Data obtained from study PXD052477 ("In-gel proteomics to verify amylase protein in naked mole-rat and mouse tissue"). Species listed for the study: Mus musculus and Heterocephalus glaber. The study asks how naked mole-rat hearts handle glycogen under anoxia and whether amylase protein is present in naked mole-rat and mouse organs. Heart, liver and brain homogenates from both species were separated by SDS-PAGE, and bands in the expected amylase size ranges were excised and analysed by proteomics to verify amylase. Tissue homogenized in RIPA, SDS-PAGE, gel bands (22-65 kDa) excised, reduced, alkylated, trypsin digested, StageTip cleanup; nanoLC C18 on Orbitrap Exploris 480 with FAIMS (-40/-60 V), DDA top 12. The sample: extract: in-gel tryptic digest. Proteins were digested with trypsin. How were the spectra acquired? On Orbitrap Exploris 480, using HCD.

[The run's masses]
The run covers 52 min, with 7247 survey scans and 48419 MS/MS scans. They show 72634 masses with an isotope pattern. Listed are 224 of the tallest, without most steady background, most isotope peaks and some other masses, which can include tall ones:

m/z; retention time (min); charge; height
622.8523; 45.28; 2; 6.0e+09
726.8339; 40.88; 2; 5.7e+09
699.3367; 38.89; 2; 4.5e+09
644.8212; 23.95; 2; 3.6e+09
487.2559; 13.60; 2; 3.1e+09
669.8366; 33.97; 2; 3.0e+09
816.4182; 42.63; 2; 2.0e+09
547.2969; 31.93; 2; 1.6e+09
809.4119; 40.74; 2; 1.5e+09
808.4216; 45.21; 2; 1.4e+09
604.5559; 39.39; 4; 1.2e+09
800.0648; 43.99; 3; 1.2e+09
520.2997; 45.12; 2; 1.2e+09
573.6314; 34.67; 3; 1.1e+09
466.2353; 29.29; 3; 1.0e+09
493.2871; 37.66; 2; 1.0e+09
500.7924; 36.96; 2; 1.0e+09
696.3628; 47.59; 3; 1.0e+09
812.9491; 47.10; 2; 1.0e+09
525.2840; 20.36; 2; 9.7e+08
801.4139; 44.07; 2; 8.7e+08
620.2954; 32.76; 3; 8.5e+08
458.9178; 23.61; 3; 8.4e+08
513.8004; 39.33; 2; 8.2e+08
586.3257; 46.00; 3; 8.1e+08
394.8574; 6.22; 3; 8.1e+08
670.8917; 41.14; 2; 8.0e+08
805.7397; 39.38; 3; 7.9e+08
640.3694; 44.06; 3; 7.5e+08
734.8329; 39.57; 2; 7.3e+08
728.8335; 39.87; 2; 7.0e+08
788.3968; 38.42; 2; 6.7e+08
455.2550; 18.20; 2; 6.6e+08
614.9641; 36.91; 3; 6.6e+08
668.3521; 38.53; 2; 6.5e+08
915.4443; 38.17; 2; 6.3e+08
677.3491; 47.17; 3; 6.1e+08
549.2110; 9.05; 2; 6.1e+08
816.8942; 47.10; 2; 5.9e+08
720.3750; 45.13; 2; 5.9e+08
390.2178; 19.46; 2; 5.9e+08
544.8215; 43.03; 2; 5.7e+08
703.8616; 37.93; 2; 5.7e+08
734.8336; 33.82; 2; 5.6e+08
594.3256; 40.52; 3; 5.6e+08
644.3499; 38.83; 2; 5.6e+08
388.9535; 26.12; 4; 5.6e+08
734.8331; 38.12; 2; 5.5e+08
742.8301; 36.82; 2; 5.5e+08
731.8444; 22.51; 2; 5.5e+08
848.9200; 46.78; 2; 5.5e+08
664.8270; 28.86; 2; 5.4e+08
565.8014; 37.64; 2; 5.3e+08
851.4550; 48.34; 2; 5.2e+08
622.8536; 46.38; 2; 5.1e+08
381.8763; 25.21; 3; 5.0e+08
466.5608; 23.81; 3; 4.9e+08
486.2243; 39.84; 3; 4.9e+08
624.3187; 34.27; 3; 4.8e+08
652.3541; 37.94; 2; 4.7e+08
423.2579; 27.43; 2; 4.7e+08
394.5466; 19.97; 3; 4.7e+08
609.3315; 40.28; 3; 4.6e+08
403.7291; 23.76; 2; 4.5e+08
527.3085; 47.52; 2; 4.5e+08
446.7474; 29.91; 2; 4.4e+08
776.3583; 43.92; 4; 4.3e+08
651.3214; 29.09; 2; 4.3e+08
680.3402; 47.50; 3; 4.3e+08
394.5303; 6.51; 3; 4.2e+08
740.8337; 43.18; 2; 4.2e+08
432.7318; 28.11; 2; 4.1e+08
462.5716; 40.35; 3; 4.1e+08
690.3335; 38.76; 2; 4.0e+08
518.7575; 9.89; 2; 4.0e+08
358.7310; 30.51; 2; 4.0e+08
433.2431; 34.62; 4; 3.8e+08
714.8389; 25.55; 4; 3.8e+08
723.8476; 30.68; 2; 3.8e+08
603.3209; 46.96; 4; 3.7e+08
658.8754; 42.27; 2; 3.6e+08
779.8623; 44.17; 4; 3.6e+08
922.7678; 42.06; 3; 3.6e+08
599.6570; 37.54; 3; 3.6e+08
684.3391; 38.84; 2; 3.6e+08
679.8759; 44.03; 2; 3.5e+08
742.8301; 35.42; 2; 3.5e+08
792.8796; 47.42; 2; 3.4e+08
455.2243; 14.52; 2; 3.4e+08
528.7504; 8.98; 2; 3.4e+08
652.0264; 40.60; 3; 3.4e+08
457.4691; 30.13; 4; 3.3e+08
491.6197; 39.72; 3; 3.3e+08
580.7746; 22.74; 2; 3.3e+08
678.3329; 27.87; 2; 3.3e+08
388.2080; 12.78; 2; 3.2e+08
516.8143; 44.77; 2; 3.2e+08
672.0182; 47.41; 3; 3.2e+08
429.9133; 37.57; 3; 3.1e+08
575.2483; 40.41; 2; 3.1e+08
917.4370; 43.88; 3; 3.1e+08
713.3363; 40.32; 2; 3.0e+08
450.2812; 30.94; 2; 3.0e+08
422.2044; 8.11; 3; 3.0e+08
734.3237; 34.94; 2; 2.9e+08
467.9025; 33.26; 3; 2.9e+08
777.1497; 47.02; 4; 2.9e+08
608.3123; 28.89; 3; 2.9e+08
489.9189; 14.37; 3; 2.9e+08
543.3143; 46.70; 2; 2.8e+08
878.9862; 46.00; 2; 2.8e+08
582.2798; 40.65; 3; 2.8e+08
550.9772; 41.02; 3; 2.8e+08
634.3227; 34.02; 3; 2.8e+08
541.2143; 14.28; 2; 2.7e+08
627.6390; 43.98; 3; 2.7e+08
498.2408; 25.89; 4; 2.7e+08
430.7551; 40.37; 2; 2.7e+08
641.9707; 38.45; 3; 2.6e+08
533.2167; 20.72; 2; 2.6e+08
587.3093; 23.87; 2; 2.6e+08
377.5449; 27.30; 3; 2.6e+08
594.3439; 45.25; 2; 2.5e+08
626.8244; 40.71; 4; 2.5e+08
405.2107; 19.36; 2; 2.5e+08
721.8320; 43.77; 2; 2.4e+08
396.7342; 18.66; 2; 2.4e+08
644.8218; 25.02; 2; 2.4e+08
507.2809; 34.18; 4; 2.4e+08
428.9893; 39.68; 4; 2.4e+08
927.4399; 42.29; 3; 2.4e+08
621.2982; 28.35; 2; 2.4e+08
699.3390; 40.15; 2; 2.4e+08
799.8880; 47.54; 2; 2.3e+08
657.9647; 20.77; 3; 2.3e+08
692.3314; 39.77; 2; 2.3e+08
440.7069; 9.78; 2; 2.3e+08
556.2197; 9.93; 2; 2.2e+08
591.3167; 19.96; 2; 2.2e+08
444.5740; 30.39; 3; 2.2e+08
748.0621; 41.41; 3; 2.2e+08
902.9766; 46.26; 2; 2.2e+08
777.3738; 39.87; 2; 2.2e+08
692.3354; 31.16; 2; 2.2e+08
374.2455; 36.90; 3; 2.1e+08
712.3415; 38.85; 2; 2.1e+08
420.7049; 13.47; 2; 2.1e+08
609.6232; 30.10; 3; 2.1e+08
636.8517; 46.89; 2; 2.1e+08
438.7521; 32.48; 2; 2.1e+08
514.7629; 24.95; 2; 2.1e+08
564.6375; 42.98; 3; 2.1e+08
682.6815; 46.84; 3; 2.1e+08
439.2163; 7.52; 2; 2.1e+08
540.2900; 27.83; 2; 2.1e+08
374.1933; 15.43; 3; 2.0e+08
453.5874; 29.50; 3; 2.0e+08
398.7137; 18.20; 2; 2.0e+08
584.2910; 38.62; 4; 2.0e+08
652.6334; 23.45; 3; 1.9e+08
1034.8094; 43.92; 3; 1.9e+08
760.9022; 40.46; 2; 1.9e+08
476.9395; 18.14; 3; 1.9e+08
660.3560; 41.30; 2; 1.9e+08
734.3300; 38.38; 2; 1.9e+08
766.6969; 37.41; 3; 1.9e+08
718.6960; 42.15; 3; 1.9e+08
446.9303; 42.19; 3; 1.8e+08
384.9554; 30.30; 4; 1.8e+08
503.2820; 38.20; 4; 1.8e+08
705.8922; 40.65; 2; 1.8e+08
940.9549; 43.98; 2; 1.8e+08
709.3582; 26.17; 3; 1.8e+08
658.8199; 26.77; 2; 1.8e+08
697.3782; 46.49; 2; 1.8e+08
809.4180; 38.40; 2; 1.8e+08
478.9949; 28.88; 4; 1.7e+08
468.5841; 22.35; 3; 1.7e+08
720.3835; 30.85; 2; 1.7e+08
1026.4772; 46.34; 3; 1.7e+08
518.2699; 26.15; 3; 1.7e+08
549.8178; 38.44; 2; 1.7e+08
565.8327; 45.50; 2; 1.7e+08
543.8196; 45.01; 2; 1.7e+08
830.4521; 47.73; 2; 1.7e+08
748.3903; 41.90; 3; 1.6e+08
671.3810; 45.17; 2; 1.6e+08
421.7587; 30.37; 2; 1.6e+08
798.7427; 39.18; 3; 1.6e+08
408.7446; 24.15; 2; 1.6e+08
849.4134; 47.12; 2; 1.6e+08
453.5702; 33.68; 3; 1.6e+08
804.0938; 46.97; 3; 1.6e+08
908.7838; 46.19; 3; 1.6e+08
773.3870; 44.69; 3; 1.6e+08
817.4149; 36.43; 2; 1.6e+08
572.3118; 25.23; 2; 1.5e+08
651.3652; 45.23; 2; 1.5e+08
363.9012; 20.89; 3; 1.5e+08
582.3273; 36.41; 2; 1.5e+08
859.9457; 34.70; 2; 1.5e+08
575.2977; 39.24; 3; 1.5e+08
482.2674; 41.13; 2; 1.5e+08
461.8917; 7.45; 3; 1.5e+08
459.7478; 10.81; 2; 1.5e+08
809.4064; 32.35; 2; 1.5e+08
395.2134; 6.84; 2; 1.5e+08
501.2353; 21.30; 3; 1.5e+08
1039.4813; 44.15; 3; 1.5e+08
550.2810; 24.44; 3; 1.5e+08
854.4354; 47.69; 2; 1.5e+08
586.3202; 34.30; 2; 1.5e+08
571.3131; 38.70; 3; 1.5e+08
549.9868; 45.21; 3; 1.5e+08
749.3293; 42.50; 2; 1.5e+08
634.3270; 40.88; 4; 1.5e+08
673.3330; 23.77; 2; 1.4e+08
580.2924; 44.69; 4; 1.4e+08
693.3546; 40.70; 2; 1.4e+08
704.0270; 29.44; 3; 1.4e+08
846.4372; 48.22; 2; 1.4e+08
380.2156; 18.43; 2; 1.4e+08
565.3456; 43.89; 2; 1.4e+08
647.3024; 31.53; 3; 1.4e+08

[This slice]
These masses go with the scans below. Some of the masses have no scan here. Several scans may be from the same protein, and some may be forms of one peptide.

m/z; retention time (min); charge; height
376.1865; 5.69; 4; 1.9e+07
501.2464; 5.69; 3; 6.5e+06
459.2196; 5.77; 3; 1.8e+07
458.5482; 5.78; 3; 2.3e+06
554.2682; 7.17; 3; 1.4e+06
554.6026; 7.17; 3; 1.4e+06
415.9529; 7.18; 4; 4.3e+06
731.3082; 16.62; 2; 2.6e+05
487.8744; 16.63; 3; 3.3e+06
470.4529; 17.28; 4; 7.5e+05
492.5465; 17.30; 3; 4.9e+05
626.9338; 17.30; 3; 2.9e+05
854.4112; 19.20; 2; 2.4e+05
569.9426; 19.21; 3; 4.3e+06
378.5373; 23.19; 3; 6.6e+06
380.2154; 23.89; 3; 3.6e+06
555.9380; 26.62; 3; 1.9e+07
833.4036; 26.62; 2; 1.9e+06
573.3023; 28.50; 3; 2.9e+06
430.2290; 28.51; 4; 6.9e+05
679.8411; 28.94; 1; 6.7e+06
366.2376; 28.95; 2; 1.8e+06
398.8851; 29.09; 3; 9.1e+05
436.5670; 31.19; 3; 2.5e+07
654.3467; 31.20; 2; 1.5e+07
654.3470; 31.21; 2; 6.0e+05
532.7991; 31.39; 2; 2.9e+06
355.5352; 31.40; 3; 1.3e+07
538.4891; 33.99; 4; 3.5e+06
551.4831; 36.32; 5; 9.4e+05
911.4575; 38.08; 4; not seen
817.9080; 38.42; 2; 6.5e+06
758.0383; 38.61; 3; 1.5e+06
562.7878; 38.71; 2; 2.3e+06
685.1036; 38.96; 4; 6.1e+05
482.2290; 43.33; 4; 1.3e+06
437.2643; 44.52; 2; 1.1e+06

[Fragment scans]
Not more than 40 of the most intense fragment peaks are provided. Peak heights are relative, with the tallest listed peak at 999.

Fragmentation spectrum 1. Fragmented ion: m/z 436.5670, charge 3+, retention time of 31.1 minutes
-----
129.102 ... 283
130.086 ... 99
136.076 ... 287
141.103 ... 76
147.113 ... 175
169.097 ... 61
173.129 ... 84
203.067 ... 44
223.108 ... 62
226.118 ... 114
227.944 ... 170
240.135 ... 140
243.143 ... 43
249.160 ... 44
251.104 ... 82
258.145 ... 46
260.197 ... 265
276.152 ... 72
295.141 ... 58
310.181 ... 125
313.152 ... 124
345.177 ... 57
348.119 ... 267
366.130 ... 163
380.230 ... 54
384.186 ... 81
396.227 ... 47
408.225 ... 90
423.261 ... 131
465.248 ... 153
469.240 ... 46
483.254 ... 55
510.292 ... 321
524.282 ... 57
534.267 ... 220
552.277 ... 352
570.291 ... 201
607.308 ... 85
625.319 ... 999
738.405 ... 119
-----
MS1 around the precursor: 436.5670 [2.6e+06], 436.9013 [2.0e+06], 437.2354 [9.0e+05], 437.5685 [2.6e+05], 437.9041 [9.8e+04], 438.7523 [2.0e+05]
Fragment ions:
147.113 y1 +K
260.197 y2 +L
423.261 y3 +Y
510.292 y4 +S
625.319 y5 +D
738.405 y6 +I
258.145 b2 +EK
483.254 b5 +PAG
570.291 b6 +S
129.102 y1-H2O
130.086 y1-NH3
607.308 y5-H2O
240.135 b2-H2O
169.097 b3-H2O²⁺
408.225 b4-H2O
465.248 b5-H2O
552.277 b6-H2O
203.067 internal DS
223.108 internal SY-CO
226.118 internal PAG
251.104 internal SY
313.152 internal PAGS
348.119 internal DSY-H2O
366.130 internal DSY
136.076 imm Y
Putative IDs:
#1 EKPAGSIDSYLK (secure, 99%)

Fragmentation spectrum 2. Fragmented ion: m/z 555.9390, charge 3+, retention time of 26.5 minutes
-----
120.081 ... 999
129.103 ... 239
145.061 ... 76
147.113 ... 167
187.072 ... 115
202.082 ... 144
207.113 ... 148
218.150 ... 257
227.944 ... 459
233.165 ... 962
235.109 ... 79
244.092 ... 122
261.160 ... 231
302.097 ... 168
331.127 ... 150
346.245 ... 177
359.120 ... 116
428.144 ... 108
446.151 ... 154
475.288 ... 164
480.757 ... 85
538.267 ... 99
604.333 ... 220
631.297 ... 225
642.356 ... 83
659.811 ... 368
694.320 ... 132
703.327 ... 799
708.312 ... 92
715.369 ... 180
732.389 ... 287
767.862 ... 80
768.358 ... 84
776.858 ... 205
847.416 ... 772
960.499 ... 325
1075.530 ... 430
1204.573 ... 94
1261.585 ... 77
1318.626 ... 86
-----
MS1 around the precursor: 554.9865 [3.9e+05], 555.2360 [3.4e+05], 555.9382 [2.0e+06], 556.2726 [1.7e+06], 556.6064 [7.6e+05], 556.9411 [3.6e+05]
Fragment ions:
147.113 y1 +K
218.150 y2 +A
346.245 y3 +K
475.288 y4 +E
604.333 y5 +E
732.389 y6 +Q
847.416 y7 +D
960.499 y8 +L
480.757 y8²⁺
1075.530 y9 +D
538.267 y9²⁺
1204.573 y10 +E
1261.585 y11 +G
631.297 y11²⁺
1318.626 y12 +G
659.811 y12²⁺
703.327 y13²⁺ +S
776.858 y14²⁺ +F
261.160 b2 +IF
129.103 y1-H2O
715.369 y6-NH3
694.320 y13-H2O²⁺
767.862 y14-H2O²⁺
233.165 a2
145.061 internal SG
187.072 internal GE
202.082 internal SGG
207.113 internal FS-CO
235.109 internal FS
244.092 internal DQ
302.097 internal GED
331.127 internal SGGE
359.120 internal GGED
120.081 imm F
768.358 y14-H2O²⁺ isotope
Putative IDs:
#1 IFSGGEDLDQEEKAK (secure, 99%)

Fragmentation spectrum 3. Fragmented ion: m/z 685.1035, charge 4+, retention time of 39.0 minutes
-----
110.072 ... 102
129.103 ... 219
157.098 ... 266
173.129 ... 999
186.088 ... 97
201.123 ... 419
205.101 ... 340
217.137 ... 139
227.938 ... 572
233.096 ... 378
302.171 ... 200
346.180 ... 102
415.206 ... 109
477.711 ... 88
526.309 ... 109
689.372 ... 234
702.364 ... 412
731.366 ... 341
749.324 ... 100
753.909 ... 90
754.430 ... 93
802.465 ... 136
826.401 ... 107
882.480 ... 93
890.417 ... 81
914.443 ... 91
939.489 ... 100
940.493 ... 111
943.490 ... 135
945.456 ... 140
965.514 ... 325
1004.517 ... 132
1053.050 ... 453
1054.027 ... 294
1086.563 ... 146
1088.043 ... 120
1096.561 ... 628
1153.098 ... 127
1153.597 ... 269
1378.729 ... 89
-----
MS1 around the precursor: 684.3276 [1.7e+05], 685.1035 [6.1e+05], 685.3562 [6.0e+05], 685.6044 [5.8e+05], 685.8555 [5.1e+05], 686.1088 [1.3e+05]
Fragment ions:
526.309 y4
689.372 y5 +Y
802.465 y6 +L
965.514 y7 +Y
1378.729 y11
882.480 y14²⁺ +EQK
1004.517 y16²⁺ +ED
1053.050 y17²⁺ +P
702.364 y17³⁺
1096.561 y18²⁺ +S
731.366 y18³⁺
1153.098 y19²⁺ +I
201.123 b2 +TV
302.171 b3 +T
1088.043 y18-NH3²⁺
415.206 b4-H2O
173.129 a2
205.101 internal TM-CO
233.096 internal TM
346.180 internal TMI
110.072 imm H
1153.597 y19²⁺ isotope
Putative IDs:
#1 TVTMISPEDEQKGEKVYLYTHLR (secure, 99%)

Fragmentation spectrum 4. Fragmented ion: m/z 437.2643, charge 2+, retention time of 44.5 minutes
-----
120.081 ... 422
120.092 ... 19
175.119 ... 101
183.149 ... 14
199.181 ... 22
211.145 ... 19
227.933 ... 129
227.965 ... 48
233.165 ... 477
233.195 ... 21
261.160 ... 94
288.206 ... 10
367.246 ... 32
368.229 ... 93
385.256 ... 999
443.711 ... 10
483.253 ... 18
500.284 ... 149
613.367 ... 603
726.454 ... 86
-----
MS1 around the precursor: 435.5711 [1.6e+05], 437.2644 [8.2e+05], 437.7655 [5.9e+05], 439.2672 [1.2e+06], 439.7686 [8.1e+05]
Fragment ions:
175.119 y1 +R
288.206 y2 +I
385.256 y3 +P
613.367 y5 +DL
726.454 y6 +L
261.160 b2 +FL
367.246 y3-H2O
368.229 y3-NH3
233.165 a2
183.149 internal LP-CO
211.145 internal LP
120.081 imm F
Putative IDs:
#1 FLDLPIR (probable, 85%)
#2 FLLDPIR (outside chance, 10%)

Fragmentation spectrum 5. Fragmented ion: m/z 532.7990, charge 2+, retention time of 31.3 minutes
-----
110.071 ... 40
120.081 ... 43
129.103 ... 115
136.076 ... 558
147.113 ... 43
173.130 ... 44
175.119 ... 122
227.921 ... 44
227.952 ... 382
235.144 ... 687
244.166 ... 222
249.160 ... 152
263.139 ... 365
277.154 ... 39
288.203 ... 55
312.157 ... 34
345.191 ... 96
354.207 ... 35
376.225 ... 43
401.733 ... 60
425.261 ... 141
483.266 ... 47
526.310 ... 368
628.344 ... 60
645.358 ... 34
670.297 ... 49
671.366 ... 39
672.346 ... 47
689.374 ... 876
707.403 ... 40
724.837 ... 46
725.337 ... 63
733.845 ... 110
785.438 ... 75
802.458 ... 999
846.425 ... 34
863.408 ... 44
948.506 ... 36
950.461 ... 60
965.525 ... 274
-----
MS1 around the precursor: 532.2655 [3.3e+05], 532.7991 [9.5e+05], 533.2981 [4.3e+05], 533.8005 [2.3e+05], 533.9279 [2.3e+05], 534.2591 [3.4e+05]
Compared with scan 3, the neutral mass is about 1672.80 Da lighter. Shared peaks include that scan's y4, y5, y6 and y7.
Fragment ions:
175.119 y1 +R
288.203 y2 +L
425.261 y3 +H
526.310 y4 +T
689.374 y5 +Y
345.191 y5²⁺
802.458 y6 +L
401.733 y6²⁺
965.525 y7 +Y
483.266 y7²⁺
263.139 b2 +VY
376.225 b3 +L
671.366 y5-H2O
672.346 y5-NH3
785.438 y6-NH3
948.506 y7-NH3
235.144 a2
249.160 internal YL-CO
277.154 internal YL
110.071 imm H
136.076 imm Y
Putative IDs:
#1 VYLYTHLR (secure, 99%)

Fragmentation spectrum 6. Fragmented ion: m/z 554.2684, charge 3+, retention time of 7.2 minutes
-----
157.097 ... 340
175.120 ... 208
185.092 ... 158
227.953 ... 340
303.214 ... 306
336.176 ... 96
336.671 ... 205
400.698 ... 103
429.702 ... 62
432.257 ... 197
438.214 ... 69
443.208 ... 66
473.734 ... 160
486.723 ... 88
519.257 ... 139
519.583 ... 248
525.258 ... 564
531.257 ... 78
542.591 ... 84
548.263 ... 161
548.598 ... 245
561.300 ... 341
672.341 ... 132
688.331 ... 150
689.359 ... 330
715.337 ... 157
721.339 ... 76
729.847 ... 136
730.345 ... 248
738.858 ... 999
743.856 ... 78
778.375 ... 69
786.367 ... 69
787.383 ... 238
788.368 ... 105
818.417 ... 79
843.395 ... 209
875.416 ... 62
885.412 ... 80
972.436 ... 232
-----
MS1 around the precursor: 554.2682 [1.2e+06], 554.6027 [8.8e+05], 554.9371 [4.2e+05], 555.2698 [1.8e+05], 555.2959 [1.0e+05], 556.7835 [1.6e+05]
Fragment ions:
175.120 y1 +R
303.214 y2 +K
432.257 y3 +E
561.300 y4 +E
689.359 y5 +Q
875.416 y7 +GE
438.214 y7²⁺
473.734 y8²⁺ +A
688.331 y12²⁺
738.858 y13²⁺ +T
787.383 y14²⁺ +P
525.258 y14³⁺
185.092 b2 +SP
715.337 b7
786.367 b8 +A
843.395 b9 +G
972.436 b10 +E
486.723 b10²⁺
336.176 y5-H2O²⁺
336.671 y5-NH3²⁺
400.698 y6-H2O²⁺
429.702 y7-NH3²⁺
729.847 y13-H2O²⁺
730.345 y13-NH3²⁺
778.375 y14-H2O²⁺
157.097 a2
548.263 precursor-H2O³⁺
548.598 precursor-NH3³⁺
Putative IDs:
#1 SPTTRGDAGEQEEKR (secure, 99%)

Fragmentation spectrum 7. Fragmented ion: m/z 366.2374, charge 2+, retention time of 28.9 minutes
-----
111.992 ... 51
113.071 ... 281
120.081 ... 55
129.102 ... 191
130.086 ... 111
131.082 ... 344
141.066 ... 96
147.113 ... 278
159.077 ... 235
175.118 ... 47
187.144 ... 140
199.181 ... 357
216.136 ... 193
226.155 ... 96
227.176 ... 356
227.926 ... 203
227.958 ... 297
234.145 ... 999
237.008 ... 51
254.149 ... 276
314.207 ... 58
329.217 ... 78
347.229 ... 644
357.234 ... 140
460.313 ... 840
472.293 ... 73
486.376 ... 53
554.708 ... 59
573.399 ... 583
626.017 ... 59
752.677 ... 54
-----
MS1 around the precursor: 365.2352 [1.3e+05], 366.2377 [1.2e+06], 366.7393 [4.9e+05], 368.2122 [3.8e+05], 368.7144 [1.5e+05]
Fragment ions: -
Putative IDs: no confident match

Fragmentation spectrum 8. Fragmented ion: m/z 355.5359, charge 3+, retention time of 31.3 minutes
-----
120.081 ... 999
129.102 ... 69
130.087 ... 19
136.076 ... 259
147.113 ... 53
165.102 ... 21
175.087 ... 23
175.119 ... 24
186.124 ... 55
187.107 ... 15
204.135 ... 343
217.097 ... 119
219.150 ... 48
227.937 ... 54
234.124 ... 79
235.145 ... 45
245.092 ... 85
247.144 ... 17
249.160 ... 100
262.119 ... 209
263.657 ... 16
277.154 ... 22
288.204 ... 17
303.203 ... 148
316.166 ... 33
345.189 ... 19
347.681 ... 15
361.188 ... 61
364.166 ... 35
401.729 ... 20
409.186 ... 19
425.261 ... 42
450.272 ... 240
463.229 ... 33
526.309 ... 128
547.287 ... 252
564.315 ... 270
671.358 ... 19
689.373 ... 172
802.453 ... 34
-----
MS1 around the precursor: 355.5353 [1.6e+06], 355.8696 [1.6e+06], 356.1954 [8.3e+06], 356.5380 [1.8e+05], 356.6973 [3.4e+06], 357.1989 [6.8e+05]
Same neutral mass as scan 5, at another charge and at about the same time. The peaks in common include scan 5's y1, y2, y3, y4, y5, y5²⁺, y6 and y6²⁺.
Fragment ions:
175.119 y1 +R
288.204 y2 +L
425.261 y3 +H
526.309 y4 +T
263.657 y4²⁺
689.373 y5 +Y
345.189 y5²⁺
802.453 y6 +L
401.729 y6²⁺
671.358 y5-H2O
235.145 a2
136.076 imm Y
Putative IDs:
#1 VYLYTHLR (secure, 99%)

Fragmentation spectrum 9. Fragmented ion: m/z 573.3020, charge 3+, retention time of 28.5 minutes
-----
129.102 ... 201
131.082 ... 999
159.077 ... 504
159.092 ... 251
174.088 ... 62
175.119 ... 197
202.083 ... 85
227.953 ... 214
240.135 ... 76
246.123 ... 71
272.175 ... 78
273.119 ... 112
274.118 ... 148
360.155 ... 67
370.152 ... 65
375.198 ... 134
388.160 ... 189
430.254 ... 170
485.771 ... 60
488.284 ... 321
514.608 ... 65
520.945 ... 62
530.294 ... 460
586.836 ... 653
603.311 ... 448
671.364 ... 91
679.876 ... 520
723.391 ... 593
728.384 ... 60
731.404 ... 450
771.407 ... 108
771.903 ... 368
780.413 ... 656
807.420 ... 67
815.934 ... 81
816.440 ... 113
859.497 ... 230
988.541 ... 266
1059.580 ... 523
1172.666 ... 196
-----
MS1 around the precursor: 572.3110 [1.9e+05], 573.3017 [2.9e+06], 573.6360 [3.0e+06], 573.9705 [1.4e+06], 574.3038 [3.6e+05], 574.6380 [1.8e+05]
Fragment ions:
175.119 y1 +R
375.198 y3 +AE
488.284 y4 +I
603.311 y5 +D
731.404 y6 +K
859.497 y7 +K
430.254 y7²⁺
988.541 y8 +E
1059.580 y9 +A
530.294 y9²⁺
1172.666 y10 +L
586.836 y10²⁺
679.876 y11²⁺ +W
723.391 y12²⁺ +S
780.413 y13²⁺ +N
815.934 y14²⁺ +A
159.077 b2 +SA
273.119 b3 +N
360.155 b4 +S
485.771 y8-H2O²⁺
671.364 y11-NH3²⁺
771.407 y13-H2O²⁺
771.903 y13-NH3²⁺
807.420 y14-NH3²⁺
131.082 a2
174.088 internal NS-CO
202.083 internal NS
246.123 internal SW-CO
274.118 internal SW
370.152 internal NSW-H2O
388.160 internal NSW
159.092 imm W
816.440 y14²⁺ isotope
Putative IDs:
#1 SANSWLAEKKDIAER (secure, 99%)

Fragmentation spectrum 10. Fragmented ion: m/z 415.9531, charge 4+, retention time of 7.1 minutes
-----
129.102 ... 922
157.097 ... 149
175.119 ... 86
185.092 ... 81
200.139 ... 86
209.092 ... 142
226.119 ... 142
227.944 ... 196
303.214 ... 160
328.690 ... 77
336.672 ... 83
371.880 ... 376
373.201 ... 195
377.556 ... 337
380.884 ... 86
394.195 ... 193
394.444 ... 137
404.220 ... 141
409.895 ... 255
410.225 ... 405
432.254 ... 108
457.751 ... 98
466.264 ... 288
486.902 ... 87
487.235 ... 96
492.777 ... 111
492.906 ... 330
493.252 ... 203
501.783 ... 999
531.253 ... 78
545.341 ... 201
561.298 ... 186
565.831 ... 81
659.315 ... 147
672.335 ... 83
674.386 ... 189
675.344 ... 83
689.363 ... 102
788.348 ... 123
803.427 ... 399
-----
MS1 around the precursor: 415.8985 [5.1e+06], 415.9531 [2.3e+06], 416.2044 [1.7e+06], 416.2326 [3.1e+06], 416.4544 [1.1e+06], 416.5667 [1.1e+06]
Same neutral mass as scan 6, in a different charge state and at about the same time. The peaks in common include scan 6's b2, y1, y2, y3, y4 and y5.
Fragment ions:
175.119 y1 +R
303.214 y2 +K
432.254 y3 +E
561.298 y4 +E
689.363 y5 +Q
531.253 y9²⁺
492.906 y13³⁺
394.195 y14⁴⁺ +P
185.092 b2 +SP
672.335 y5-NH3
336.672 y5-NH3²⁺
157.097 a2
394.444 y14⁴⁺ isotope
Putative IDs:
#1 SPTTRGDAGEQEEKR (secure, 99%)

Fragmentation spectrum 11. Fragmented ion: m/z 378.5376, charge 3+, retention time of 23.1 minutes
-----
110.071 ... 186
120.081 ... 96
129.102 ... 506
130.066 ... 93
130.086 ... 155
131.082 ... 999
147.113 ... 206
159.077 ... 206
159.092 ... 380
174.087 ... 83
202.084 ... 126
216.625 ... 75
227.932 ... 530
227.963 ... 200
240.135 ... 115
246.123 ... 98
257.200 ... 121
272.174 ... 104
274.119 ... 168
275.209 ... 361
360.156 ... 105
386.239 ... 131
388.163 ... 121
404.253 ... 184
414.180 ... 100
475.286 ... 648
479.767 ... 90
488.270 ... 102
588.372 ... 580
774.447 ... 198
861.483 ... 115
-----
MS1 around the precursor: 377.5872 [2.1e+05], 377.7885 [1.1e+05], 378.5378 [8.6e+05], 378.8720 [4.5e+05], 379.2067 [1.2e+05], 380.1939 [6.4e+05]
Against scan 9, this peptide measures about 584.29 Da lighter. Recurring here: scan 9's b2 and b4. Moved by the same mass: that scan's y6 to 147.113 (y1 here), y7 to 275.209 (y2 here), y8 to 404.253 (y3 here), y9 to 475.286 (y4 here), y10 to 588.372 (y5 here).
Fragment ions:
147.113 y1 +K
275.209 y2 +K
404.253 y3 +E
475.286 y4 +A
588.372 y5 +L
774.447 y6 +W
861.483 y7 +S
488.270 y8²⁺ +N
159.077 b2 +SA
360.156 b4 +NS
129.102 y1-H2O
130.086 y1-NH3
257.200 y2-H2O
386.239 y3-H2O
131.082 a2
174.087 internal NS-CO
202.084 internal NS
246.123 internal SW-CO
274.119 internal SW
388.163 internal NSW
159.092 imm W
Putative IDs:
#1 SANSWLAEKK (secure, 99%)

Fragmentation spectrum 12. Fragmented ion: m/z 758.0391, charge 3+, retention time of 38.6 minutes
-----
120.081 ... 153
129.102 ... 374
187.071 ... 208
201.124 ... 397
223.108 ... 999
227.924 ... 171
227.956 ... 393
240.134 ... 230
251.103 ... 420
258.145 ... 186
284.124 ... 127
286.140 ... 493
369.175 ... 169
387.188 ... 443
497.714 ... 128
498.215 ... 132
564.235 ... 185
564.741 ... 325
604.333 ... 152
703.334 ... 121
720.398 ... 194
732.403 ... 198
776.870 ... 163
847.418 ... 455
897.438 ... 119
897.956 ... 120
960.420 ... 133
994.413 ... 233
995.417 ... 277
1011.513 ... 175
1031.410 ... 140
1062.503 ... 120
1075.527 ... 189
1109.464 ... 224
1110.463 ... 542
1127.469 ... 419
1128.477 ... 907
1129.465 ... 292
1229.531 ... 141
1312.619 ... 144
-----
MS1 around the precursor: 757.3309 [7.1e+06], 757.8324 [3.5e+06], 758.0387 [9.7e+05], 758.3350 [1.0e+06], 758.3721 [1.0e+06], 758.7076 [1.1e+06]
Relative to scan 2, the neutral mass is about 606.30 Da heavier. The peaks in common include that scan's y5, y6, y7, y9, y13²⁺ and y14²⁺.
Fragment ions:
604.333 y5
732.403 y6 +Q
847.418 y7 +D
1075.527 y9 +DL
703.334 y13²⁺
776.870 y14²⁺ +F
897.438 y16²⁺ +KI
251.103 b2 +SY
720.398 b6
1011.513 b9 +FSG
1312.619 b12 +GED
129.102 y1-H2O
201.124 y2-NH3
223.108 a2
387.188 internal EEK
120.081 imm F
Putative IDs:
#1 SYVEKIFSGGEDLDQEEKAK (secure, 99%)

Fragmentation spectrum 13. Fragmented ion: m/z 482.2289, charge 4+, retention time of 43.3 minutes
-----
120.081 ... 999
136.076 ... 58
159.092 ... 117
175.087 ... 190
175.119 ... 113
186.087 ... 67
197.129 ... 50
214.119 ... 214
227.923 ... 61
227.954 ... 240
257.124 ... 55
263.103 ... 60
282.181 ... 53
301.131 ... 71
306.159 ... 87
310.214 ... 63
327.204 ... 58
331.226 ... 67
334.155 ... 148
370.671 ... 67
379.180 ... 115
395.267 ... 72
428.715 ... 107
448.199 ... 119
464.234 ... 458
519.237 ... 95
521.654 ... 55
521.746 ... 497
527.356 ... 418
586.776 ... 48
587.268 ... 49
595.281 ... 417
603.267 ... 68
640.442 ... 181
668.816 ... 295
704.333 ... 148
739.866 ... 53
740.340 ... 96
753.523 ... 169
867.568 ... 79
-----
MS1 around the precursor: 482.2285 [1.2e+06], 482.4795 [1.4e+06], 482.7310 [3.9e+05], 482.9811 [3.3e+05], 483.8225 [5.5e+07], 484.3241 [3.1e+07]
Fragment ions:
175.119 y1 +R
379.180 y5²⁺
428.715 y6²⁺ +V
464.234 y7²⁺ +A
521.746 y8²⁺ +D
595.281 y9²⁺ +F
668.816 y10²⁺ +F
704.333 y11²⁺ +A
334.155 b2 +FW
448.199 b3 +N
519.237 b4 +A
603.267 y4-NH3
370.671 y5-NH3²⁺
306.159 a2
186.087 internal NA
257.124 internal NAA
263.103 internal FD
301.131 internal WN
120.081 imm F
159.092 imm W
Putative IDs:
#1 FWNAAFFDAVHC[Carbamidomethyl]ERR (secure, 99%)

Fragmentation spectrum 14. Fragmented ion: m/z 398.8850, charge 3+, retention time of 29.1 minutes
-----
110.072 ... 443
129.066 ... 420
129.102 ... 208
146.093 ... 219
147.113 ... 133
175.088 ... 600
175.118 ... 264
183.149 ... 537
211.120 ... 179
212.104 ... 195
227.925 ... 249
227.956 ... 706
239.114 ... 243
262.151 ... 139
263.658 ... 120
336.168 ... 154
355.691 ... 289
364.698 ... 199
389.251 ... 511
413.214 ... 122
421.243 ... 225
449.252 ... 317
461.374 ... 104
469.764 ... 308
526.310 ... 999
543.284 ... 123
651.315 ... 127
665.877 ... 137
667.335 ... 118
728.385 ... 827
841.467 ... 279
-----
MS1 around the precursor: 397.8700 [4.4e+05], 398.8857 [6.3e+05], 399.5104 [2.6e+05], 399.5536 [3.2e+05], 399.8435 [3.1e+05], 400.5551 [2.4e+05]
Fragment ions:
175.118 y1 +R
389.251 y3 +TL
526.310 y4 +H
263.658 y4²⁺
728.385 y5 +W[Oxidation]
364.698 y5²⁺
841.467 y6 +I
469.764 y7²⁺ +P
355.691 y5-H2O²⁺
239.114 b2-H2O
336.168 b3-H2O
449.252 b4-H2O
110.072 imm H
Putative IDs:
#1 QQPIW[Oxidation]HTLR (probable, 90%)

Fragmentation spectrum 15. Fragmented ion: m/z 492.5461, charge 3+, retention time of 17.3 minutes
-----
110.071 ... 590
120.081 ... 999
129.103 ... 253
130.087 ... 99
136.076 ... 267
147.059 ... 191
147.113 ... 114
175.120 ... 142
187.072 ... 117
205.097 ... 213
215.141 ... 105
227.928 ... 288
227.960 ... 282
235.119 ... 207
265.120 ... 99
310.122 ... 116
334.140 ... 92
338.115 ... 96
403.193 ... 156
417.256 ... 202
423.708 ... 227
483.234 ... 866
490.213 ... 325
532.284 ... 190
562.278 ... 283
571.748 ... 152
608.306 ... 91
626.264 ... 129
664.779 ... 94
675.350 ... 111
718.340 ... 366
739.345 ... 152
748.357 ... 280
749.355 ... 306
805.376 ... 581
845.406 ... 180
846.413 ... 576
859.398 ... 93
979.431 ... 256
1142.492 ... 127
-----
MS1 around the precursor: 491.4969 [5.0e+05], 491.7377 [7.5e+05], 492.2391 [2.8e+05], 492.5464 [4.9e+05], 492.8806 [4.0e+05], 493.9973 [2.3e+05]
Fragment ions:
175.120 y1 +R
417.256 y4 +GKG
532.284 y5 +D
718.340 y7 +GE
805.376 y8 +S
403.193 y8²⁺
979.431 y9 +C[Propionamide]
490.213 y9²⁺
1142.492 y10 +Y
571.748 y10²⁺
664.779 y12²⁺ +GE
205.097 b2 +FG
334.140 b3 +E
187.072 internal GE
310.122 internal YC[Propionamide]-CO
338.115 internal YC[Propionamide]
120.081 imm F
136.076 imm Y
Putative IDs:
#1 FGEYC[Propionamide]SGEDGKGR (probable, 90%)

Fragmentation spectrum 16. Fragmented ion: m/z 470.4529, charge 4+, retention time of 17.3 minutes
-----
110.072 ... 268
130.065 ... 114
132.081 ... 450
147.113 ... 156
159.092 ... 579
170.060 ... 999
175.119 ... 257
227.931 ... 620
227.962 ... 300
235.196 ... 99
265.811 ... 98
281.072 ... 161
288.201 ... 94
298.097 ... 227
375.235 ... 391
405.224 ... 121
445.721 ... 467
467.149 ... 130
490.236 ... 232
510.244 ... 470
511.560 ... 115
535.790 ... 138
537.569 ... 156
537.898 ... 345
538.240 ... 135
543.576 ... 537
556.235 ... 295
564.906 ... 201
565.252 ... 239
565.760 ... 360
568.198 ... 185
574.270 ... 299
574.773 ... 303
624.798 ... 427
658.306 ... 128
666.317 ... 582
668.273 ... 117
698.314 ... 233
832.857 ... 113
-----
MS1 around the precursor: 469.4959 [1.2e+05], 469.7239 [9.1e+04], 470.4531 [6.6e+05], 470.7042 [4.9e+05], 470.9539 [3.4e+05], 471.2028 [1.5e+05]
Fragment ions:
175.119 y1 +R
288.201 y2 +L
375.235 y3 +S
445.721 y7²⁺
510.244 y8²⁺ +E
574.270 y9²⁺ +Q
624.798 y10²⁺ +T
698.314 y11²⁺ +M[Oxidation]
511.560 y12³⁺ +H
564.906 y13³⁺ +C[Carbamidomethyl]
565.760 y9-NH3²⁺
666.317 y11-CH4SO²⁺
110.072 imm H
159.092 imm W
574.773 y9²⁺ isotope
Putative IDs:
#1 WC[Carbamidomethyl]HM[Oxidation]TQEERDDSLR (secure, 99%)

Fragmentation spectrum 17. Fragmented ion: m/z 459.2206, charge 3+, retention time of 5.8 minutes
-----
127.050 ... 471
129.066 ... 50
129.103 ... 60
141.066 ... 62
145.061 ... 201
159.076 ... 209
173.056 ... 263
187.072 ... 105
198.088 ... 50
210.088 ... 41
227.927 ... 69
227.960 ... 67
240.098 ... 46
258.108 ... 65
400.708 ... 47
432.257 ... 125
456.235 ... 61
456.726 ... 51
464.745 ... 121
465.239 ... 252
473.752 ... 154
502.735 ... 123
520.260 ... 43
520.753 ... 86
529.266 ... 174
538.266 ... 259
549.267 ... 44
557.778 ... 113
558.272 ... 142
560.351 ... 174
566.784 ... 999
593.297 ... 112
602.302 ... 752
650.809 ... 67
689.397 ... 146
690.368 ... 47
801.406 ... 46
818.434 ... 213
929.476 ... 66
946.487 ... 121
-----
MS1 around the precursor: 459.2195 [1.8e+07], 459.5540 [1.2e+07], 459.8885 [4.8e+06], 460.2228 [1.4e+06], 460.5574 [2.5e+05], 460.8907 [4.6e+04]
Fragment ions:
432.257 y3 +REK
560.351 y4 +K
689.397 y5 +E
818.434 y6 +E
946.487 y7 +Q
473.752 y7²⁺
566.784 y9²⁺ +GE
602.302 y10²⁺ +A
173.056 b2 +GD
129.103 y1-H2O
801.406 y6-NH3
929.476 y7-NH3
464.745 y7-H2O²⁺
465.239 y7-NH3²⁺
529.266 y8-H2O²⁺
557.778 y9-H2O²⁺
558.272 y9-NH3²⁺
593.297 y10-H2O²⁺
650.809 y11-H2O²⁺
145.061 a2
129.066 internal AG
159.076 internal DA-CO
187.072 internal DA
240.098 internal EQ-H2O
258.108 internal EQ
Putative IDs:
#1 GDAGEQEEKREK (secure, 99%)

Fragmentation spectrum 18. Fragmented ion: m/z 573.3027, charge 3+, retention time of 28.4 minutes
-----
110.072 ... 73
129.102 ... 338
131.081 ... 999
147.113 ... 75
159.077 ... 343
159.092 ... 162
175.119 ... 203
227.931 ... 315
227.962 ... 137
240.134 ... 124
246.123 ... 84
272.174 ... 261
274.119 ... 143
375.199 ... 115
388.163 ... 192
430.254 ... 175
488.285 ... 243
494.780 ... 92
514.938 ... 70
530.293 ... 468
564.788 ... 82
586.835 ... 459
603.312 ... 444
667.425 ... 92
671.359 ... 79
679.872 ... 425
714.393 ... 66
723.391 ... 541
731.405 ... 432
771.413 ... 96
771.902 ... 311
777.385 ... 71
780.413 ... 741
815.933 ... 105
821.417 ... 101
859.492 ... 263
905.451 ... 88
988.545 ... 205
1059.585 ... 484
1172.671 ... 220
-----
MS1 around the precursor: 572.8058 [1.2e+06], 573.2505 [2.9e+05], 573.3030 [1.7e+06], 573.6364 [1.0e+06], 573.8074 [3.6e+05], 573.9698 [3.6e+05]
Same precursor as scan 9 and at about the same time. Recurring here: that scan's y9, y9²⁺, y10, y10²⁺, y11²⁺, y12²⁺, y13²⁺ and y14²⁺.
Fragment ions:
175.119 y1 +R
375.199 y3 +AE
488.285 y4 +I
603.312 y5 +D
731.405 y6 +K
859.492 y7 +K
430.254 y7²⁺
988.545 y8 +E
494.780 y8²⁺
1059.585 y9 +A
530.293 y9²⁺
1172.671 y10 +L
586.835 y10²⁺
679.872 y11²⁺ +W
723.391 y12²⁺ +S
780.413 y13²⁺ +N
815.933 y14²⁺ +A
159.077 b2 +SA
671.359 y11-NH3²⁺
714.393 y12-H2O²⁺
771.413 y13-H2O²⁺
771.902 y13-NH3²⁺
131.081 a2
246.123 internal SW-CO
274.119 internal SW
388.163 internal NSW
159.092 imm W
Putative IDs:
#1 SANSWLAEKKDIAER (secure, 99%)

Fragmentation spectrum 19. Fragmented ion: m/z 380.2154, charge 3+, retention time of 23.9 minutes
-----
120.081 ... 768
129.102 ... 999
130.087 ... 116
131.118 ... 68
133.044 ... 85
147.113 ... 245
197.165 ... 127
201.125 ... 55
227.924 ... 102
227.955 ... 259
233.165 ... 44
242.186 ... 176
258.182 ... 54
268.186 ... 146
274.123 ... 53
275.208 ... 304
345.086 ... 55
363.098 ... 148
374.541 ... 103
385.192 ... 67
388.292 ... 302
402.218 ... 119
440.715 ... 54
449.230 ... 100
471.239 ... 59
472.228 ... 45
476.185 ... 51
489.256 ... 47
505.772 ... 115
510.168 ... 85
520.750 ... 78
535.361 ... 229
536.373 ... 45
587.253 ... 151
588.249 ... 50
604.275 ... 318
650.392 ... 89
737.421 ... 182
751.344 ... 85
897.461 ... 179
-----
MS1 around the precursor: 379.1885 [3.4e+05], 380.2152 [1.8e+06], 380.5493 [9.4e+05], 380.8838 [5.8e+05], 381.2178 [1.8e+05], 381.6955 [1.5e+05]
Fragment ions:
147.113 y1 +K
275.208 y2 +K
388.292 y3 +L
535.361 y4 +F
268.186 y4²⁺
650.392 y5 +D
737.421 y6 +S
897.461 y7 +C[Carbamidomethyl]
449.230 y7²⁺
505.772 y8²⁺ +L
242.186 b2 +KL
402.218 b3 +C[Carbamidomethyl]
489.256 b4 +S
604.275 b5 +D
751.344 b6 +F
129.102 y1-H2O
130.087 y1-NH3
258.182 y2-NH3
440.715 y7-NH3²⁺
385.192 b3-NH3
471.239 b4-H2O
472.228 b4-NH3
587.253 b5-NH3
374.541 precursor-NH3³⁺
274.123 internal LC[Carbamidomethyl]
345.086 internal C[Carbamidomethyl]SD-H2O
363.098 internal C[Carbamidomethyl]SD
476.185 internal LC[Carbamidomethyl]SD
510.168 internal C[Carbamidomethyl]SDF
120.081 imm F
133.044 imm C(cam)
Putative IDs:
#1 KLC[Carbamidomethyl]SDFLKK (secure, 99%)

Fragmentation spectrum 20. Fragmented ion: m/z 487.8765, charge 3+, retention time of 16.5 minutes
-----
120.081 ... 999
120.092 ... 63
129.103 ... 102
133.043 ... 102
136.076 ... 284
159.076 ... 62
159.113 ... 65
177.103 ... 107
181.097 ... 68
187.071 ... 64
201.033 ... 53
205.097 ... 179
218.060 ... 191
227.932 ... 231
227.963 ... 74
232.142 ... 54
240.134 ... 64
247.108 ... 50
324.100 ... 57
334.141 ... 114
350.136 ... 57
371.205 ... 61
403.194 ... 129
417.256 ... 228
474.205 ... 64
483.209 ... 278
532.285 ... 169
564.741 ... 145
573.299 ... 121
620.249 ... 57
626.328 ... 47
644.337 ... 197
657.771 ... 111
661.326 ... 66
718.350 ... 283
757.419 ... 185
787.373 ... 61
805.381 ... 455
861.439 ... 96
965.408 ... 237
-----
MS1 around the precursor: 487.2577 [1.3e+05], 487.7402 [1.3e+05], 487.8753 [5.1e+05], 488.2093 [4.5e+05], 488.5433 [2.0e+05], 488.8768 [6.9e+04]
Compared with scan 15, this peptide measures about 14.01 Da lighter. Recurring here: that scan's b2, b3, y4, y5, y7, y8 and y8²⁺. Moved by the same mass, divided by the ion's charge: that scan's y9 to 965.408, y9²⁺ to 483.209, y10²⁺ to 564.741, y12²⁺ to 657.771.
Fragment ions:
232.142 y2 +GR
417.256 y4 +GK
532.285 y5 +D
661.326 y6 +E
718.350 y7 +G
805.381 y8 +S
403.194 y8²⁺
965.408 y9 +C[Carbamidomethyl]
483.209 y9²⁺
564.741 y10²⁺ +Y
657.771 y12²⁺ +GE
205.097 b2 +FG
334.141 b3 +E
787.373 y8-H2O
474.205 y9-H2O²⁺
177.103 a2
159.076 internal GE-CO
187.071 internal GE
324.100 internal YC[Carbamidomethyl]
350.136 internal GEY
120.081 imm F
133.043 imm C(cam)
136.076 imm Y
Putative IDs:
#1 FGEYC[Carbamidomethyl]SGEDGKGR (secure, 99%)

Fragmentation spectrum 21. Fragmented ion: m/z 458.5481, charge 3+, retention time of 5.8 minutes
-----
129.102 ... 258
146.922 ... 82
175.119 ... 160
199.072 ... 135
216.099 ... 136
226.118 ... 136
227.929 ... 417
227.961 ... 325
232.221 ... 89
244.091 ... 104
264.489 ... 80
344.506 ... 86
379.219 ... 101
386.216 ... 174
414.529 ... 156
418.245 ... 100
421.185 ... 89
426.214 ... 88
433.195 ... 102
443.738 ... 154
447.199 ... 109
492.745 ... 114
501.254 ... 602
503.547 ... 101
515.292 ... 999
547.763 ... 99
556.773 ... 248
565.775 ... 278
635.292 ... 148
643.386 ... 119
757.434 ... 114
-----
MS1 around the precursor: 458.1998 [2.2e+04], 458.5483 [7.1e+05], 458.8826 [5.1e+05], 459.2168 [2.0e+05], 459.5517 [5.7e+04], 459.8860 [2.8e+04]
Fragment ions:
175.119 y1 +R
418.245 y3 +KD
515.292 y4 +P
643.386 y5 +K
757.434 y6 +N
379.219 y6²⁺
443.738 y7²⁺ +E
501.254 y8²⁺ +D
565.775 y9²⁺ +E
244.091 b2 +NE
492.745 y8-NH3²⁺
556.773 y9-H2O²⁺
216.099 a2
Putative IDs:
#1 NEEDENKPKDR (secure, 99%)

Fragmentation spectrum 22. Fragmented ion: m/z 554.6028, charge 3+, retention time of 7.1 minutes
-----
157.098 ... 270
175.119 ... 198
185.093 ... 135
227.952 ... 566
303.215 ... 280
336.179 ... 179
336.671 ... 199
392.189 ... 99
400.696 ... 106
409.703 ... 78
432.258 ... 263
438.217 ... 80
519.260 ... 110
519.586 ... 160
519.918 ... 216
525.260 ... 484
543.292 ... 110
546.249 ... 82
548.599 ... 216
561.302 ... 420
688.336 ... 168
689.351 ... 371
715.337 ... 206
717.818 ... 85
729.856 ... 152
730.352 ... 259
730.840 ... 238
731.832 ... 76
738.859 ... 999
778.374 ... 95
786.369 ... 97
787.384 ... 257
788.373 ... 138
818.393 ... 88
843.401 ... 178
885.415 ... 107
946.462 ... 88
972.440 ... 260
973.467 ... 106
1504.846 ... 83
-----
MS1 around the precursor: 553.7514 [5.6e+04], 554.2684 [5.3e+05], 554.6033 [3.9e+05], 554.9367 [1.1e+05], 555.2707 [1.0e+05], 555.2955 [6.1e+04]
Fragment ions:
175.119 y1 +R
303.215 y2 +K
432.258 y3 +E
561.302 y4 +E
689.351 y5 +Q
818.393 y6 +E
409.703 y6²⁺
438.217 y7²⁺ +G
946.462 y8 +A
688.336 y12²⁺
738.859 y13²⁺ +T
787.384 y14²⁺ +P
525.260 y14³⁺
185.093 b2 +SP
543.292 b5 +TTR
715.337 b7 +GD
786.369 b8 +A
843.401 b9 +G
972.440 b10 +E
336.179 y5-H2O²⁺
336.671 y5-NH3²⁺
400.696 y6-H2O²⁺
729.856 y13-H2O²⁺
730.352 y13-NH3²⁺
778.374 y14-H2O²⁺
157.098 a2
548.599 precursor-NH3³⁺
Putative IDs:
#1 SPTTRGDAGEQEEKR at M+1 (secure, 99%)

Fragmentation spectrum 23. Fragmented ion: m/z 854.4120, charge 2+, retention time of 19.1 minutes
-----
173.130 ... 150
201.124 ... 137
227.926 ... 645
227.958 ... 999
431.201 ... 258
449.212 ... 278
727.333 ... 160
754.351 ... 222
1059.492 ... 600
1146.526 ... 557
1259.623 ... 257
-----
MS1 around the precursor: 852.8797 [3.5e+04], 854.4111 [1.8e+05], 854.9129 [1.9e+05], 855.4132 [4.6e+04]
Fragment ions:
1059.492 y9
1146.526 y10 +S
1259.623 y11 +I
754.351 y13²⁺ +TM[Oxidation]
201.124 b2 +TV
449.212 b4 +TM[Oxidation]
431.201 b4-H2O
173.130 a2
Putative IDs:
#1 TVTM[Oxidation]ISPEDEQKGEK (probable, 90%)

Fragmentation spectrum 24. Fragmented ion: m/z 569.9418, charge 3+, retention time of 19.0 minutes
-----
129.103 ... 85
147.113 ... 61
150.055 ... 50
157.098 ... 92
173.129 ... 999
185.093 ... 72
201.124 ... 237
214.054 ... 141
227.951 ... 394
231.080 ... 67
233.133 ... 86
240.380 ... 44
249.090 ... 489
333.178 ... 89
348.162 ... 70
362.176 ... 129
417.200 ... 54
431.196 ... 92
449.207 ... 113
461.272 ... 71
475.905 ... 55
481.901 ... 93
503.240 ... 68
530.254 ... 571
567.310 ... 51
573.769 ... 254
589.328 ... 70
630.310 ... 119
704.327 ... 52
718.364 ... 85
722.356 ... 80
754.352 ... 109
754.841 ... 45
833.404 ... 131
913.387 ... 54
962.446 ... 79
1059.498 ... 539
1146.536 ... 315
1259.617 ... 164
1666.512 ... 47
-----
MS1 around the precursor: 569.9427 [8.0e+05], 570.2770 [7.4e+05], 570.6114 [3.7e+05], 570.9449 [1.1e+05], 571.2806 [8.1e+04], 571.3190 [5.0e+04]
The same neutral mass as scan 23, at another charge and at about the same time. The peaks in common include scan 23's b2, b4, y9, y10, y11 and y13²⁺.
Fragment ions:
147.113 y1 +K
333.178 y3 +GE
461.272 y4 +K
589.328 y5 +Q
833.404 y7 +DE
417.200 y7²⁺
962.446 y8 +E
1059.498 y9 +P
530.254 y9²⁺
1146.536 y10 +S
573.769 y10²⁺
1259.617 y11 +I
630.310 y11²⁺
754.352 y13²⁺ +TM[Oxidation]
503.240 y13³⁺
201.124 b2 +TV
449.207 b4 +TM[Oxidation]
129.103 y1-H2O
722.356 y13-CH4SO²⁺
431.196 b4-H2O
173.129 a2
157.098 internal SP-CO
185.093 internal SP
231.080 internal TM[Oxidation]-H2O
249.090 internal TM[Oxidation]
348.162 internal VTM[Oxidation]
362.176 internal TM[Oxidation]I
Putative IDs:
#1 TVTM[Oxidation]ISPEDEQKGEK (secure, 99%)

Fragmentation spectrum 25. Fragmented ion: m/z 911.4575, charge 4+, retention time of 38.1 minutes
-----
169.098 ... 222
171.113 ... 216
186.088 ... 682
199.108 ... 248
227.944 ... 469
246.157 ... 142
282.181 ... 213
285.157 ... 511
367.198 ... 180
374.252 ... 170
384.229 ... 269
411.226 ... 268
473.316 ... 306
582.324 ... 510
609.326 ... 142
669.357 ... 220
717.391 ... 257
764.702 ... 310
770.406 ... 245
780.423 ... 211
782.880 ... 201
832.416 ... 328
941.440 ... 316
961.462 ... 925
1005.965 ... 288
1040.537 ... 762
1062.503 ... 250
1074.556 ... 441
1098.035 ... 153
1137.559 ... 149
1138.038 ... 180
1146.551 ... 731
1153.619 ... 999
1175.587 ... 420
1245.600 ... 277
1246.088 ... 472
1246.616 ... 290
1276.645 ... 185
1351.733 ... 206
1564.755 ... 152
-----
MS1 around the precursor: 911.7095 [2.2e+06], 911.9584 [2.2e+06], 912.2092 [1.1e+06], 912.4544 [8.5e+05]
Fragment ions:
246.157 y2 +AR
374.252 y3 +K
473.316 y4 +V
717.391 y6 +ED
832.416 y7 +D
961.462 y8 +E
1074.556 y9 +I
1175.587 y10 +T
1276.645 y11 +T
1564.755 y14 +SSN
782.880 y14²⁺
941.440 y17²⁺ +STE
1005.965 y18²⁺ +E
1062.503 y19²⁺ +L
1098.035 y20²⁺ +A
1146.551 y21²⁺ +P
764.702 y21³⁺
1245.600 y23²⁺ +PT
186.088 b2 +AN
285.157 b3 +V
384.229 b4 +V
669.357 b7 +TSP
1040.537 b10 +KEN
1153.619 b11 +I
1351.733 b13 +PT
1137.559 y21-H2O²⁺
1138.038 y21-NH3²⁺
367.198 b4-NH3
780.423 b8-NH3
169.098 internal PA
171.113 internal PT-CO
199.108 internal PT
282.181 internal PAL
411.226 internal PALE
582.324 internal PKENI
609.326 internal PTPALE
Putative IDs:
#1 ANVVTSPKENIPTPALESTESSNTTIEDEDVKAR (secure, 99%)

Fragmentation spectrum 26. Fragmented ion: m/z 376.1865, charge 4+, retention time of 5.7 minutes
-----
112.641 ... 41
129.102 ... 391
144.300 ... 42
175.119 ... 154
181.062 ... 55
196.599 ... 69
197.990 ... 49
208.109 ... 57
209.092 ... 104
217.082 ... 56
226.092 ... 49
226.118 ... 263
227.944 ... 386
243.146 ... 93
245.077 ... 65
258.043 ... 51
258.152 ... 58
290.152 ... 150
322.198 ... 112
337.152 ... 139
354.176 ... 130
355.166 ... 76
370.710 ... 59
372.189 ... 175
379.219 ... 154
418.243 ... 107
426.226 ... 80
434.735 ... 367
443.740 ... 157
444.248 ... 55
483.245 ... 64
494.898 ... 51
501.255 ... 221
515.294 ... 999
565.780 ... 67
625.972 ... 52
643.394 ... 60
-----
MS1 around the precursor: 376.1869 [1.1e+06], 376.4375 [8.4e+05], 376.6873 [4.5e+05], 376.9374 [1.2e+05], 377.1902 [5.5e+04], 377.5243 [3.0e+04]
Relative to scan 21, the neutral mass is about 128.09 Da heavier. Recurring here: scan 21's y1, y3, y4, y5, y6²⁺, y7²⁺, y8²⁺ and y9²⁺. Moved by the same mass: scan 21's b2 to 372.189 (b3 here).
Fragment ions:
175.119 y1 +R
290.152 y2 +D
418.243 y3 +K
515.294 y4 +P
258.152 y4²⁺
643.394 y5 +K
322.198 y5²⁺
379.219 y6²⁺ +N
443.740 y7²⁺ +E
501.255 y8²⁺ +D
565.780 y9²⁺ +E
243.146 b2 +KN
372.189 b3 +E
370.710 y6-NH3²⁺
434.735 y7-H2O²⁺
226.118 b2-NH3
354.176 b3-H2O
355.166 b3-NH3
217.082 internal ED-CO
245.077 internal ED
Putative IDs:
#1 KNEEDENKPKDR (secure, 99%)

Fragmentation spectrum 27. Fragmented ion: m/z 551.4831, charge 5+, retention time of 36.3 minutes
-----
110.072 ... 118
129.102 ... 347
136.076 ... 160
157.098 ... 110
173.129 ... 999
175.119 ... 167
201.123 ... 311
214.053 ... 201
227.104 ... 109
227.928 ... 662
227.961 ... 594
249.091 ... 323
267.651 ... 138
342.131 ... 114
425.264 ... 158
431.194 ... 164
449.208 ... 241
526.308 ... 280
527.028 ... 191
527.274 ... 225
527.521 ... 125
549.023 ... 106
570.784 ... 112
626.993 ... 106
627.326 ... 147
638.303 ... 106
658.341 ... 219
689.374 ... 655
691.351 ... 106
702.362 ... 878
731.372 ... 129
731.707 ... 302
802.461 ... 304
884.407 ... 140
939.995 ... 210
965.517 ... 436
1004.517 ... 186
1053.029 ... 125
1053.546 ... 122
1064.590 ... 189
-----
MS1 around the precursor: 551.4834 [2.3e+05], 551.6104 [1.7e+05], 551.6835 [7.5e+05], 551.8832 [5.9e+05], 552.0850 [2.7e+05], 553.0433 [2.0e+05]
Against scan 3, this peptide measures about 15.99 Da heavier. Recurring here: that scan's y4, y5, y6, y7, y16²⁺, y17²⁺, y17³⁺ and y18³⁺.
Fragment ions:
175.119 y1 +R
425.264 y3 +HL
526.308 y4 +T
689.374 y5 +Y
802.461 y6 +L
965.517 y7 +Y
1064.590 y8 +V
939.995 y15²⁺
626.993 y15³⁺
1004.517 y16²⁺ +E
1053.029 y17²⁺ +P
702.362 y17³⁺
731.372 y18³⁺ +S
201.123 b2 +TV
449.208 b4 +TM[Oxidation]
431.194 b4-H2O
173.129 a2
227.104 internal PE
249.091 internal TM[Oxidation]
342.131 internal PED
110.072 imm H
136.076 imm Y
627.326 y15³⁺ isotope
731.707 y18³⁺ isotope
Putative IDs:
#1 TVTM[Oxidation]ISPEDEQKGEKVYLYTHLR (secure, 99%)

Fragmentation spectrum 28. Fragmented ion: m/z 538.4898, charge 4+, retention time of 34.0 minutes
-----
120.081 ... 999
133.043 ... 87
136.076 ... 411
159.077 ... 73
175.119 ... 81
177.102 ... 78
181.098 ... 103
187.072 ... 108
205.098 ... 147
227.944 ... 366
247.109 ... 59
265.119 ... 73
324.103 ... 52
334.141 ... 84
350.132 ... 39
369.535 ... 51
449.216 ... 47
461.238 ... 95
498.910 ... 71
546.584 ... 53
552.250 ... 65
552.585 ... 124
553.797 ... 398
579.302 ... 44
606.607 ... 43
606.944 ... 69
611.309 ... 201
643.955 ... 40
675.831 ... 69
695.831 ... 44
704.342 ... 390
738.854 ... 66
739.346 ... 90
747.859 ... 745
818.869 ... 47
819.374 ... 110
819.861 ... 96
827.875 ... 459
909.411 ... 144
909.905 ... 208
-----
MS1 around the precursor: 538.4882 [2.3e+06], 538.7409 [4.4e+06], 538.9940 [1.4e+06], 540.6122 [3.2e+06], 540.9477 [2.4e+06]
Relative to scan 20, the neutral mass is about 689.32 Da heavier. The peaks in common include that scan's b2 and b3. Moved by the same mass, divided by the ion's charge: scan 20's y8²⁺ to 747.859 (y13²⁺ here), y9²⁺ to 827.875 (y14²⁺ here), y10²⁺ to 909.411 (y15²⁺ here).
Fragment ions:
175.119 y1 +R
579.302 y4 +WFA
461.238 y7²⁺ +GRE
553.797 y9²⁺ +GK
369.535 y9³⁺
611.309 y10²⁺ +D
675.831 y11²⁺ +E
704.342 y12²⁺ +G
747.859 y13²⁺ +S
498.910 y13³⁺
827.875 y14²⁺ +C[Carbamidomethyl]
552.250 y14³⁺
909.411 y15²⁺ +Y
606.607 y15³⁺
205.098 b2 +FG
334.141 b3 +E
695.831 y12-NH3²⁺
738.854 y13-H2O²⁺
739.346 y13-NH3²⁺
818.869 y14-H2O²⁺
177.102 a2
159.077 internal GE-CO
187.072 internal GE
324.103 internal YC[Carbamidomethyl]
120.081 imm F
133.043 imm C(cam)
136.076 imm Y
552.585 y14³⁺ isotope
606.944 y15³⁺ isotope
909.905 y15²⁺ isotope
Putative IDs:
#1 FGEYC[Carbamidomethyl]SGEDGKGREWFAR (secure, 99%)

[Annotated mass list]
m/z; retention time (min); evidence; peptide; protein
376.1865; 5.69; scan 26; KNEEDENKPKDR; Kiaa0513
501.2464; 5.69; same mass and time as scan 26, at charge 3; KNEEDENKPKDR; Kiaa0513
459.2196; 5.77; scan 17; GDAGEQEEKREK; Kiaa0513
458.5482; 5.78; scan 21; NEEDENKPKDR; Kiaa0513
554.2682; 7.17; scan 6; SPTTRGDAGEQEEKR; Kiaa0513
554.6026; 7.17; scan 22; SPTTRGDAGEQEEKR at M+1; Kiaa0513
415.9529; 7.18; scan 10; SPTTRGDAGEQEEKR; Kiaa0513
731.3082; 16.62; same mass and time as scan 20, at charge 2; FGEYC[Carbamidomethyl]SGEDGKGR; Kiaa0513
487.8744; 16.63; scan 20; FGEYC[Carbamidomethyl]SGEDGKGR; Kiaa0513
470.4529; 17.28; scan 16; WC[Carbamidomethyl]HM[Oxidation]TQEERDDSLR; Kiaa0513
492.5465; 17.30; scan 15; FGEYC[Propionamide]SGEDGKGR; Kiaa0513
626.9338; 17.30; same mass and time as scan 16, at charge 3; WC[Carbamidomethyl]HM[Oxidation]TQEERDDSLR; Kiaa0513
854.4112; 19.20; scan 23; TVTM[Oxidation]ISPEDEQKGEK; Kiaa0513
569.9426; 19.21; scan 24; TVTM[Oxidation]ISPEDEQKGEK; Kiaa0513
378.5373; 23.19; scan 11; SANSWLAEKK; Kiaa0513
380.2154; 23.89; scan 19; KLC[Carbamidomethyl]SDFLKK; Kiaa0513
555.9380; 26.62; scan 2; IFSGGEDLDQEEKAK; Kiaa0513
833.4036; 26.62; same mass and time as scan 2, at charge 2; IFSGGEDLDQEEKAK; Kiaa0513
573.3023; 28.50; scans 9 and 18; SANSWLAEKKDIAER; Kiaa0513
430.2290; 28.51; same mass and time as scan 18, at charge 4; SANSWLAEKKDIAER; Kiaa0513
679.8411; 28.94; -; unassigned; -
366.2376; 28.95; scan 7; unassigned; -
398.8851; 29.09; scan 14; QQPIW[Oxidation]HTLR; Kiaa0513
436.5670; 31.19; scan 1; EKPAGSIDSYLK; Kiaa0513
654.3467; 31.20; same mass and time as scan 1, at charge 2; EKPAGSIDSYLK; Kiaa0513
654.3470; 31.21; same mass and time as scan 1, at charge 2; EKPAGSIDSYLK; Kiaa0513
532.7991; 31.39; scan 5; VYLYTHLR; Kiaa0513
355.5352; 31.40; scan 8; VYLYTHLR; Kiaa0513
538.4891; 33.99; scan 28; FGEYC[Carbamidomethyl]SGEDGKGREWFAR; Kiaa0513
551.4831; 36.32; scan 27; TVTM[Oxidation]ISPEDEQKGEKVYLYTHLR; Kiaa0513
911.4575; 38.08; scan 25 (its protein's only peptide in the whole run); ANVVTSPKENIPTPALESTESSNTTIEDEDVKAR; Camk2d (rests on one peptide)
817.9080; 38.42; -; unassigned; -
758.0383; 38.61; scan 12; SYVEKIFSGGEDLDQEEKAK; Kiaa0513
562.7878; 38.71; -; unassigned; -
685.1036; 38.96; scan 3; TVTMISPEDEQKGEKVYLYTHLR; Kiaa0513
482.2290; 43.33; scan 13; FWNAAFFDAVHC[Carbamidomethyl]ERR; Kiaa0513
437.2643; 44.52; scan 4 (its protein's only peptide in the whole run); FLDLPIR; Wnt16 (rests on one peptide)

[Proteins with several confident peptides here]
- Scans 1, 2, 3, 5, 6, 8, 9, 10, 11, 12, 13, 14, 15, 16, 17, 18, 19, 20, 21, 22, 23, 24, 26, 27 and 28: 18 peptides of Uncharacterized protein KIAA0513 (Kiaa0513, Q8R0A7, Mus musculus). These scans cover residues 101-138, 203-229, 255-266, 270-316, 319-349 and 374-382 of its 407 residues.